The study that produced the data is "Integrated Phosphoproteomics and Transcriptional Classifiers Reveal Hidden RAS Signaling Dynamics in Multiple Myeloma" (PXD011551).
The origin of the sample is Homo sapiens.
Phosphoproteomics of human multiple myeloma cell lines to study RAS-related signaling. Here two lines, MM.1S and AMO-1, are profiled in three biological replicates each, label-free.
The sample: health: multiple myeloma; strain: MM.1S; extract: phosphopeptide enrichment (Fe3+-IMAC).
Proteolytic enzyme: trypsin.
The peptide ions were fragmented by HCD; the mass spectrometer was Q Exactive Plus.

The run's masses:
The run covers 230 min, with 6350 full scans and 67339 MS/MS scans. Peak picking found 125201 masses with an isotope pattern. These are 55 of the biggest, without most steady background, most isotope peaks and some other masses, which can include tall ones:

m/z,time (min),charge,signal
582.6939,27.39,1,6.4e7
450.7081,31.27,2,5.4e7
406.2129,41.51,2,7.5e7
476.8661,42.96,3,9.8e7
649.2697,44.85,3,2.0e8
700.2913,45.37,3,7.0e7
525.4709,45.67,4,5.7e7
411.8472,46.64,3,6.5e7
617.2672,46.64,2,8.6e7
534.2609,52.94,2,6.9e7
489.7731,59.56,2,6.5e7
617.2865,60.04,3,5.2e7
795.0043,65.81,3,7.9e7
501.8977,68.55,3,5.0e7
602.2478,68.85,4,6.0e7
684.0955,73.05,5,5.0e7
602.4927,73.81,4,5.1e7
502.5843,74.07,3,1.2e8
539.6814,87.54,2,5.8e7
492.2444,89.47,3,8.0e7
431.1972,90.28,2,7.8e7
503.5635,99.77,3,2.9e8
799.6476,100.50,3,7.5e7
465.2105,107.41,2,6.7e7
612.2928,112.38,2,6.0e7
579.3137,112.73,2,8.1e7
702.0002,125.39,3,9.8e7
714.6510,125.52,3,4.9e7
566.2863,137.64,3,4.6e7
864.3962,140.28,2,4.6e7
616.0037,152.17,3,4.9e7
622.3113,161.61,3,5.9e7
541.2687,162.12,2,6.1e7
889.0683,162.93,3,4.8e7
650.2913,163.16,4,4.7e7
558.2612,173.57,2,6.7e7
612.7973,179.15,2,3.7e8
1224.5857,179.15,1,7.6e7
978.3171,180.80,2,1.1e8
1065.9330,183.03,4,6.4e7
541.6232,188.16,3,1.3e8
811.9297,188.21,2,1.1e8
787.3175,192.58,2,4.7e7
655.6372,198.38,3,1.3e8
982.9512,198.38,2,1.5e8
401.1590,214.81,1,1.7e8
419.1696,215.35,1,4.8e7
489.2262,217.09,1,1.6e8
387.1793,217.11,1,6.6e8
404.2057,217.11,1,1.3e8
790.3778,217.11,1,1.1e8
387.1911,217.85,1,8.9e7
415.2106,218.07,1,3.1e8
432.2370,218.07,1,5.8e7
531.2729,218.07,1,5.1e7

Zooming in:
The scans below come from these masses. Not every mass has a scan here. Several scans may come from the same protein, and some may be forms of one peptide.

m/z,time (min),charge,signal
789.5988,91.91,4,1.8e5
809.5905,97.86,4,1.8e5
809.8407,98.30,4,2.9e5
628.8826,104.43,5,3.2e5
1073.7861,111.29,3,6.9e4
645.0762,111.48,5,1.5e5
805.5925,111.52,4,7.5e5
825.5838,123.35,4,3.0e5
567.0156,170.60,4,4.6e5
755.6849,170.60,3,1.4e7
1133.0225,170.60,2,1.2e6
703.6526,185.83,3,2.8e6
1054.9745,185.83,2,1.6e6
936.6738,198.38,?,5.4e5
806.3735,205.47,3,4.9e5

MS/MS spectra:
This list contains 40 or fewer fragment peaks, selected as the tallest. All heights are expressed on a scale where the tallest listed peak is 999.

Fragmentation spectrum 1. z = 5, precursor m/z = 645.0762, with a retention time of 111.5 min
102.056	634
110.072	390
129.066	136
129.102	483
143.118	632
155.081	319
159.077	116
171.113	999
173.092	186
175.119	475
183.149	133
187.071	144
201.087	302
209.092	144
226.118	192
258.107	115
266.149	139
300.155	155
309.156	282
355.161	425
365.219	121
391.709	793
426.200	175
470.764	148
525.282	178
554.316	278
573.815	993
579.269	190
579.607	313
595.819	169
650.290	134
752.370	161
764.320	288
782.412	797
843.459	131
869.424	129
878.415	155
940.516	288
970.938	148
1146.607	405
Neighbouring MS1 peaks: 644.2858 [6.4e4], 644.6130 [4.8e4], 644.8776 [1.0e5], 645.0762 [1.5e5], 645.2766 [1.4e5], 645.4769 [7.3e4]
ID: VAEPGAEATS[+79.9663]STGEES[+79.9663]GSEHPPAVPMHNKR picked at isotope +2 - 15%; else VAEPGAEATSS[+79.9663]TGEES[+79.9663]GSEHPPAVPMHNKR picked at isotope +2 - 15%; else VAEPGAEATS[+79.9663]STGEESGS[+79.9663]EHPPAVPMHNKR picked at isotope +2 - 10%; else VAEPGAEATSS[+79.9663]TGEESGS[+79.9663]EHPPAVPMHNKR picked at isotope +2 - 10%
The site of the modification is ambiguous.
From: Ribosomal RNA processing protein 1 homolog B (RRP1B, Q14684), if the peptide is right
Peak labels, assuming the first: 175.119 [y1], 554.316 [y4], 782.412 [y6], 391.709 [y6^2+], 525.282 [y9^2+], 573.815 [y10^2+], 171.113 [b2], 300.155 [b3], 143.118 [a2], 129.066 [GA internal], 155.081 [PG internal], 159.077 [TG internal], 173.092 [AT internal], 187.071 [GE internal], 201.087 [AE internal], 226.118 [PGA internal], 258.107 [GAE internal], 266.149 [PPA internal], 355.161 [AEPG internal], 365.219 [PPAV internal], 426.200 [PGAEA internal], 102.056 [immonium E], 110.072 [immonium H]

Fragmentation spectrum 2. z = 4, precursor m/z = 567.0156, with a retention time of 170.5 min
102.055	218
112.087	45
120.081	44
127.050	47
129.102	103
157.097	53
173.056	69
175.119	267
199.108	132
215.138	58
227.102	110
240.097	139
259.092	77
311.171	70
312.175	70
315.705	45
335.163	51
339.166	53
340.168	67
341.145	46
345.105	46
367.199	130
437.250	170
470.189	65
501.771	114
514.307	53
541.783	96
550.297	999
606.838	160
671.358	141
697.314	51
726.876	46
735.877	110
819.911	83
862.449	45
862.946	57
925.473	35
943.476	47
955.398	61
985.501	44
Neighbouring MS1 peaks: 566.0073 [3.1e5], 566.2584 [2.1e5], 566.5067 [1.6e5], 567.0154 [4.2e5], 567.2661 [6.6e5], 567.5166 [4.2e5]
ID: VGDGDLS[+79.9663]AEEIPENEVSLRR - 99%
From: Ribosomal RNA processing protein 1 homolog B (RRP1B, Q14684)
Peak labels: 175.119 [y1], 315.705 [y5^2+], 437.250 [y7^2+], 501.771 [y8^2+], 550.297 [y9^2+], 367.199 [y9^3+], 606.838 [y10^2+], 671.358 [y11^2+], 735.877 [y12^2+], 157.097 [b2], 514.307 [y4-NH3], 985.501 [y8-NH3], 541.783 [y9-NH3^2+], 726.876 [y12-H2O^2+], 862.449 [y15-H3PO4^2+], 697.314 [b8-H3PO4], 955.398 [b10-H3PO4], 129.102 [a2], 173.056 [GD internal], 199.108 [PE-CO internal], 227.102 [PE internal], 259.092 [EE internal], 341.145 [PEN internal], 345.105 [GDGD internal], 470.189 [PENE internal], 102.055 [immonium E], 112.087 [immonium R-NH3], 862.946 [y15-H3PO4^2+ 13C]

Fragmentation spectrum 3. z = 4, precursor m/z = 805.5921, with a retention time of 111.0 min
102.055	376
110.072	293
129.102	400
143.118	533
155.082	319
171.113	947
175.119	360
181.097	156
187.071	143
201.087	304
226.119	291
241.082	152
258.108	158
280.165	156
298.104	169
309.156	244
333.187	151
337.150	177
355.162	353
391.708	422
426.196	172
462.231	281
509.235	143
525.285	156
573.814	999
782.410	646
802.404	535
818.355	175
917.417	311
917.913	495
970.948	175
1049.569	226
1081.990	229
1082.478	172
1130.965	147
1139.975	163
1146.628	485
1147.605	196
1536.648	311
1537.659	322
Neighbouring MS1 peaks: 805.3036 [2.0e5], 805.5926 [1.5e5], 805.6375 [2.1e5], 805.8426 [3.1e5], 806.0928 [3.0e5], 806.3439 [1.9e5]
ID: VAEPGAEATS[+79.9663]STGEES[+79.9663]GSEHPPAVPMHNKR - 10%; else VAEPGAEATSS[+79.9663]TGEES[+79.9663]GSEHPPAVPMHNKR - 10%; else VAEPGAEATSSTGEES[+79.9663]GS[+79.9663]EHPPAVPMHNKR - 10%; else VAEPGAEAT[+79.9663]SSTGEES[+79.9663]GSEHPPAVPMHNKR - 5%
The site of the modification is ambiguous.
From: Ribosomal RNA processing protein 1 homolog B (RRP1B, Q14684), if the peptide is right
Peak labels, assuming the first: 175.119 [y1], 782.410 [y6], 391.708 [y6^2+], 1049.569 [y9], 525.285 [y9^2+], 1146.628 [y10], 573.814 [y10^2+], 171.113 [b2], 917.913 [y16-H2O^2+], 970.948 [y18-H3PO4^2+], 143.118 [a2], 155.082 [PG internal], 187.071 [GE internal], 201.087 [AE internal], 226.119 [PGA internal], 258.108 [GAE internal], 355.162 [AEPG internal], 426.196 [PGAEA internal], 102.055 [immonium E], 110.072 [immonium H]

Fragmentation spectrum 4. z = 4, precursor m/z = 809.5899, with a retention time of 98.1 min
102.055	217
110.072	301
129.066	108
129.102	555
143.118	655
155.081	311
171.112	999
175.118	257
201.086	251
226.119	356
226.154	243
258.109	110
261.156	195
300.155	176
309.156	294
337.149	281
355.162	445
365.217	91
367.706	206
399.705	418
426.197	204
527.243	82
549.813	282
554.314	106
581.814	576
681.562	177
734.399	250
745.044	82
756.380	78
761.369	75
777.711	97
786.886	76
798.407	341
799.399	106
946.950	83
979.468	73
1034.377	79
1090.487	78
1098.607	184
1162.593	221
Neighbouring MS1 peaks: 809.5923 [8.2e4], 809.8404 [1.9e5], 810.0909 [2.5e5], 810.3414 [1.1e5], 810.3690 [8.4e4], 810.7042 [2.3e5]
ID: VAEPGAEATS[+79.9663]STGEES[+79.9663]GSEHPPAVPM[+15.9949]HNKR - 10%; else VAEPGAEATSS[+79.9663]TGEES[+79.9663]GSEHPPAVPM[+15.9949]HNKR - 10%; else VAEPGAEATS[+79.9663]S[+79.9663]TGEESGSEHPPAVPM[+15.9949]HNKR - 5%; else VAEPGAEAT[+79.9663]SSTGEES[+79.9663]GSEHPPAVPM[+15.9949]HNKR - 5%
The site of the modification is ambiguous.
From: Ribosomal RNA processing protein 1 homolog B (RRP1B, Q14684), if the peptide is right
Peak labels, assuming the first: 175.118 [y1], 554.314 [y4], 798.407 [y6], 399.705 [y6^2+], 581.814 [y10^2+], 786.886 [y14^2+], 171.112 [b2], 300.155 [b3], 734.399 [y6-CH4SO], 367.706 [y6-CH4SO^2+], 549.813 [y10-CH4SO^2+], 143.118 [a2], 129.066 [GA internal], 155.081 [PG internal], 201.086 [AE internal], 226.119 [PGA internal], 258.109 [GAE internal], 355.162 [AEPG internal], 365.217 [PPAV internal], 426.197 [PGAEA internal], 527.243 [PGAEAT internal], 102.055 [immonium E], 110.072 [immonium H]

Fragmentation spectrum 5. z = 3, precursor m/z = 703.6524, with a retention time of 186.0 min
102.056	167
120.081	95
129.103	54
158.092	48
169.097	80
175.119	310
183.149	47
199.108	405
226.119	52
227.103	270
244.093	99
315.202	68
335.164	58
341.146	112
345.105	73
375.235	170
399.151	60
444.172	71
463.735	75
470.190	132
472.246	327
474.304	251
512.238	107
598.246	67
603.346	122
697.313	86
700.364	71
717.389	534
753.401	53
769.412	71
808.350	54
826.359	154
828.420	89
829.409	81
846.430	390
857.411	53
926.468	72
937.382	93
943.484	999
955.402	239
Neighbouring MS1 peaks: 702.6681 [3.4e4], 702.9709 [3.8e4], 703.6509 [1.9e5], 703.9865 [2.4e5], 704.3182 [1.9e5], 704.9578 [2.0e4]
ID: VGDGDLS[+79.9663]AEEIPENEVSLR - 99%
From: Ribosomal RNA processing protein 1 homolog B (RRP1B, Q14684)
Peak labels: 175.119 [y1], 375.235 [y3], 474.304 [y4], 603.346 [y5], 717.389 [y6], 846.430 [y7], 943.484 [y8], 472.246 [y8^2+], 444.172 [b5], 158.092 [y1-NH3], 700.364 [y6-NH3], 828.420 [y7-H2O], 829.409 [y7-NH3], 463.735 [y8-NH3^2+], 697.313 [b8-H3PO4], 826.359 [b9-H3PO4], 955.402 [b10-H3PO4], 129.103 [a2], 199.108 [PE-CO internal], 227.103 [PE internal], 244.093 [EN internal], 341.146 [PEN internal], 345.105 [GDGD internal], 470.190 [PENE internal], 102.056 [immonium E]

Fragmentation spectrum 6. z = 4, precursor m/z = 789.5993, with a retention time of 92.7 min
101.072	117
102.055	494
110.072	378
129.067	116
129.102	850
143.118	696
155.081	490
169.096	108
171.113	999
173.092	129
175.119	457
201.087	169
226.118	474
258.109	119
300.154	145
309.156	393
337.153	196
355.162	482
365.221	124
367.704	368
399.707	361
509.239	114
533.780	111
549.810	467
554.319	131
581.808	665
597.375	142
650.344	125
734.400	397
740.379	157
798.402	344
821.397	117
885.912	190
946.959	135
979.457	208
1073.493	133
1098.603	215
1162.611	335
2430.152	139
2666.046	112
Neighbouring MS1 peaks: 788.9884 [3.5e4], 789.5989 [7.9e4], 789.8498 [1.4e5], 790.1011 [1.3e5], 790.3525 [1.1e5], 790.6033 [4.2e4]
ID: VAEPGAEATSSTGEES[+79.9663]GSEHPPAVPM[+15.9949]HNKR - 60%; else VAEPGAEATSSTGEESGS[+79.9663]EHPPAVPM[+15.9949]HNKR - 25%
The site of the modification is ambiguous.
From: Ribosomal RNA processing protein 1 homolog B (RRP1B, Q14684)
Peak labels, assuming the first: 175.119 [y1], 554.319 [y4], 798.402 [y6], 399.707 [y6^2+], 1162.611 [y10], 581.808 [y10^2+], 650.344 [y11^2+], 171.113 [b2], 300.154 [b3], 367.704 [y6-CH4SO^2+], 549.810 [y10-CH4SO^2+], 821.397 [y15-H3PO4^2+], 885.912 [y16-H3PO4^2+], 143.118 [a2], 101.072 [GA-CO internal], 129.067 [GA internal], 155.081 [PG internal], 169.096 [PA internal], 173.092 [AT internal], 201.087 [AE internal], 226.118 [PGA internal], 258.109 [GAE internal], 355.162 [AEPG internal], 365.221 [PPAV internal], 102.055 [immonium E], 110.072 [immonium H]

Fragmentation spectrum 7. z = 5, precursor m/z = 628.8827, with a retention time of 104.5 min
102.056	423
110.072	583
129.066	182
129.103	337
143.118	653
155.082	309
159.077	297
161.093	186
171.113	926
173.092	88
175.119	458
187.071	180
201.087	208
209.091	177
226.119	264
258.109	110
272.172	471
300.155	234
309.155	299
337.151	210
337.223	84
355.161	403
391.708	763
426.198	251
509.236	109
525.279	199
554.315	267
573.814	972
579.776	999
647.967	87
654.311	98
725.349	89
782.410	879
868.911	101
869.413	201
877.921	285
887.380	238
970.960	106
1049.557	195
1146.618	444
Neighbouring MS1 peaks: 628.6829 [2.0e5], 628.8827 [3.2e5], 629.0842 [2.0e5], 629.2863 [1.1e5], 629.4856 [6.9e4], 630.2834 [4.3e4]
ID: VAEPGAEATSSTGEES[+79.9663]GSEHPPAVPMHNKR picked at isotope +1 - 55%; else VAEPGAEATSSTGEESGS[+79.9663]EHPPAVPMHNKR picked at isotope +1 - 30%
The site of the modification is ambiguous.
From: Ribosomal RNA processing protein 1 homolog B (RRP1B, Q14684)
Peak labels, assuming the first: 175.119 [y1], 554.315 [y4], 782.410 [y6], 391.708 [y6^2+], 1146.618 [y10], 573.814 [y10^2+], 171.113 [b2], 300.155 [b3], 654.311 [b7], 725.349 [b8], 877.921 [y16-H3PO4^2+], 970.960 [y18-H3PO4^2+], 143.118 [a2], 129.066 [GA internal], 155.082 [PG internal], 159.077 [TG internal], 173.092 [AT internal], 187.071 [GE internal], 201.087 [AE internal], 226.119 [PGA internal], 258.109 [GAE internal], 355.161 [AEPG internal], 426.198 [PGAEA internal], 102.056 [immonium E], 110.072 [immonium H]

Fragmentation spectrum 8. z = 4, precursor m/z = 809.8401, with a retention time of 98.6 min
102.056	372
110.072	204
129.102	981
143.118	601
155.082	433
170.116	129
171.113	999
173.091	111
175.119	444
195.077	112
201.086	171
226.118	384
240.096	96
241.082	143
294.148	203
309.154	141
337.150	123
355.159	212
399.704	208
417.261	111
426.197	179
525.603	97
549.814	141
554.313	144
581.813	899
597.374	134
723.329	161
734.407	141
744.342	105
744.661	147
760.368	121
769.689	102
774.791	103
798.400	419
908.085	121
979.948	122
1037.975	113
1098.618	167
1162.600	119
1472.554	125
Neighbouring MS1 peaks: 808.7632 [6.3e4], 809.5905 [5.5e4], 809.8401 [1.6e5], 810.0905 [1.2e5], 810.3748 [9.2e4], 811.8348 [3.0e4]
ID: VAEPGAEATS[+79.9663]STGEES[+79.9663]GSEHPPAVPM[+15.9949]HNKR picked at isotope +1 - 10%; else VAEPGAEATSS[+79.9663]TGEES[+79.9663]GSEHPPAVPM[+15.9949]HNKR picked at isotope +1 - 10%; else VAEPGAEATSSTGEES[+79.9663]GS[+79.9663]EHPPAVPM[+15.9949]HNKR picked at isotope +1 - 5%; else VAEPGAEATS[+79.9663]STGEESGS[+79.9663]EHPPAVPM[+15.9949]HNKR picked at isotope +1 - 5%
The site of the modification is ambiguous.
From: Ribosomal RNA processing protein 1 homolog B (RRP1B, Q14684), if the peptide is right
Peak labels, assuming the first: 175.119 [y1], 417.261 [y3], 554.313 [y4], 798.400 [y6], 399.704 [y6^2+], 1162.600 [y10], 581.813 [y10^2+], 171.113 [b2], 734.407 [y6-CH4SO], 1098.618 [y10-CH4SO], 549.814 [y10-CH4SO^2+], 143.118 [a2], 155.082 [PG internal], 173.091 [AT internal], 201.086 [AE internal], 226.118 [PGA internal], 355.159 [AEPG internal], 426.197 [PGAEA internal], 102.056 [immonium E], 110.072 [immonium H]

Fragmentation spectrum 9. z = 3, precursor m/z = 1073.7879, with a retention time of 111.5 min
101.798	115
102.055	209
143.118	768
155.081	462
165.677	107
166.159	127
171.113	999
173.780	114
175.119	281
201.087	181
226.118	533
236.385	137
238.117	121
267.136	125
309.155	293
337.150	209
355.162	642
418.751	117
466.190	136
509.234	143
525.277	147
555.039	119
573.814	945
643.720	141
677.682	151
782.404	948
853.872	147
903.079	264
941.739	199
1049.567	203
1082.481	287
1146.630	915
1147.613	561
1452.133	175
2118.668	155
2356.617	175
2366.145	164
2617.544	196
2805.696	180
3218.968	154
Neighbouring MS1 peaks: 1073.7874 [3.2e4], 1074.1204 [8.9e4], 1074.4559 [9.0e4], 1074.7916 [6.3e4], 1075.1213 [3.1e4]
ID: VAEPGAEATSSTGEES[+79.9663]GS[+79.9663]EHPPAVPMHNKR - 5%; else VAEPGAEATS[+79.9663]STGEESGS[+79.9663]EHPPAVPMHNKR - 5%; else VAEPGAEATSS[+79.9663]TGEESGS[+79.9663]EHPPAVPMHNKR - 5%; else VAEPGAEATS[+79.9663]S[+79.9663]TGEESGSEHPPAVPMHNKR - 5%
The site of the modification is ambiguous.
From: Ribosomal RNA processing protein 1 homolog B (RRP1B, Q14684), if the peptide is right
Peak labels, assuming the first: 175.119 [y1], 782.404 [y6], 1049.567 [y9], 1146.630 [y10], 573.814 [y10^2+], 171.113 [b2], 143.118 [a2], 155.081 [PG internal], 201.087 [AE internal], 226.118 [PGA internal], 355.162 [AEPG internal], 102.055 [immonium E]

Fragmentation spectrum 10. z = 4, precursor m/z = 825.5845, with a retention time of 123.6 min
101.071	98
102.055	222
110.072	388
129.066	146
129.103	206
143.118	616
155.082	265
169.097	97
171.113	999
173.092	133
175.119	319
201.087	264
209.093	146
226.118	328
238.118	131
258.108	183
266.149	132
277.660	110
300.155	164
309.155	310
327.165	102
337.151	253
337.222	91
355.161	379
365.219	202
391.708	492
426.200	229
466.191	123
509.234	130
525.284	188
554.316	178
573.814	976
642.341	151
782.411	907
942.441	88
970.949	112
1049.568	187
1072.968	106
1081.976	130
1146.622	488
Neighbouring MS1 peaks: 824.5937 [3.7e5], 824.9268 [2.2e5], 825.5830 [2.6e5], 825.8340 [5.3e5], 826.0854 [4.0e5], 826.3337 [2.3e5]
ID: VAEPGAEATS[+79.9663]S[+79.9663]TGEES[+79.9663]GSEHPPAVPMHNKR - 20%; else VAEPGAEAT[+79.9663]S[+79.9663]STGEES[+79.9663]GSEHPPAVPMHNKR - 10%; else VAEPGAEAT[+79.9663]SS[+79.9663]TGEES[+79.9663]GSEHPPAVPMHNKR - 10%; else VAEPGAEATS[+79.9663]ST[+79.9663]GEES[+79.9663]GSEHPPAVPMHNKR - 10%
The site of the modification is ambiguous.
From: Ribosomal RNA processing protein 1 homolog B (RRP1B, Q14684), if the peptide is right
Peak labels, assuming the first: 175.119 [y1], 554.316 [y4], 277.660 [y4^2+], 782.411 [y6], 391.708 [y6^2+], 1049.568 [y9], 525.284 [y9^2+], 1146.622 [y10], 573.814 [y10^2+], 642.341 [y11^2+], 171.113 [b2], 300.155 [b3], 942.441 [y17-H3PO4^2+], 970.949 [y18-H3PO4^2+], 143.118 [a2], 101.071 [GA-CO internal], 129.066 [GA internal], 155.082 [PG internal], 169.097 [PA internal], 173.092 [AT internal], 201.087 [AE internal], 226.118 [PGA internal], 258.108 [GAE internal], 266.149 [PPA internal], 355.161 [AEPG internal], 365.219 [PPAV internal], 426.200 [PGAEA internal], 102.055 [immonium E], 110.072 [immonium H]

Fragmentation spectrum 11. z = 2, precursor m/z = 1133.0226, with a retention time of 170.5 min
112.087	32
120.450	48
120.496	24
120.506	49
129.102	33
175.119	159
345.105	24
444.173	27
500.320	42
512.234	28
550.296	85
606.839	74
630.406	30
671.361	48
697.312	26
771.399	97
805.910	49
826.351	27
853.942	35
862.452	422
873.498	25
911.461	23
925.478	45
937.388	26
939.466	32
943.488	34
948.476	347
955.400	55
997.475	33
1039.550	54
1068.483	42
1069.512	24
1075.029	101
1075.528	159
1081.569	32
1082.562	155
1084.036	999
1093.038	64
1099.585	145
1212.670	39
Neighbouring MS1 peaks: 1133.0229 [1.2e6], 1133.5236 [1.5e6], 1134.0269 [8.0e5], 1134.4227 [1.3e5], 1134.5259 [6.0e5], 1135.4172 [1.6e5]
The same neutral mass as scan 2, in a different charge state and at about the same time. The peaks in common include scan 2's y1, y10^2+ and y11^2+.
ID: VGDGDLS[+79.9663]AEEIPENEVSLRR - 99%
From: Ribosomal RNA processing protein 1 homolog B (RRP1B, Q14684)
Peak labels: 175.119 [y1], 630.406 [y5], 873.498 [y7], 1099.585 [y9], 1212.670 [y10], 606.839 [y10^2+], 671.361 [y11^2+], 771.399 [y13^2+], 997.475 [y17^2+], 444.173 [b5], 1081.569 [y9-H2O], 1082.562 [y9-NH3], 805.910 [y14-H3PO4^2+], 862.452 [y15-H3PO4^2+], 948.476 [y17-H3PO4^2+], 697.312 [b8-H3PO4], 826.351 [b9-H3PO4], 955.400 [b10-H3PO4], 1068.483 [b11-H3PO4], 129.102 [a2], 1084.036 [parent-H3PO4^2+], 345.105 [GDGD internal], 112.087 [immonium R-NH3]

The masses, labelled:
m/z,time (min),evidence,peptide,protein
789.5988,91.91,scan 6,VAEPGAEATSSTGEES[+79.9663]GSEHPPAVPM[+15.9949]HNKR (site uncertain),RRP1B
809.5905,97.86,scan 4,VAEPGAEATS[+79.9663]STGEES[+79.9663]GSEHPPAVPM[+15.9949]HNKR (only a guess),"RRP1B, if the peptide is right"
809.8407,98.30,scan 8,VAEPGAEATS[+79.9663]STGEES[+79.9663]GSEHPPAVPM[+15.9949]HNKR picked at isotope +1 (only a guess),"RRP1B, if the peptide is right"
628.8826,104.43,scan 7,VAEPGAEATSSTGEES[+79.9663]GSEHPPAVPMHNKR picked at isotope +1 (site uncertain),RRP1B
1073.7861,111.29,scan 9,VAEPGAEATSSTGEES[+79.9663]GS[+79.9663]EHPPAVPMHNKR (only a guess),"RRP1B, if the peptide is right"
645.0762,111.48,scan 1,VAEPGAEATS[+79.9663]STGEES[+79.9663]GSEHPPAVPMHNKR picked at isotope +2 (only a guess),"RRP1B, if the peptide is right"
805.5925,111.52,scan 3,VAEPGAEATS[+79.9663]STGEES[+79.9663]GSEHPPAVPMHNKR (only a guess),"RRP1B, if the peptide is right"
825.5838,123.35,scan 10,VAEPGAEATS[+79.9663]S[+79.9663]TGEES[+79.9663]GSEHPPAVPMHNKR (only a guess),"RRP1B, if the peptide is right"
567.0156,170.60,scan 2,VGDGDLS[+79.9663]AEEIPENEVSLRR,RRP1B
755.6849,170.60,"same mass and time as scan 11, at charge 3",VGDGDLS[+79.9663]AEEIPENEVSLRR,RRP1B
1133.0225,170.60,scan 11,VGDGDLS[+79.9663]AEEIPENEVSLRR,RRP1B
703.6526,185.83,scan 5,VGDGDLS[+79.9663]AEEIPENEVSLR,RRP1B
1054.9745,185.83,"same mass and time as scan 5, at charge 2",VGDGDLS[+79.9663]AEEIPENEVSLR,RRP1B
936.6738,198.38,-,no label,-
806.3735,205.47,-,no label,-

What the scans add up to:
- Scans 2, 5, 6, 7 and 11: 3 peptides of Ribosomal RNA processing protein 1 homolog B (RRP1B, Q14684). These scans cover residues 239-258 and 443-472 of its 758 residues. Scans 1, 3, 4, 8, 9 and 10 may belong here too.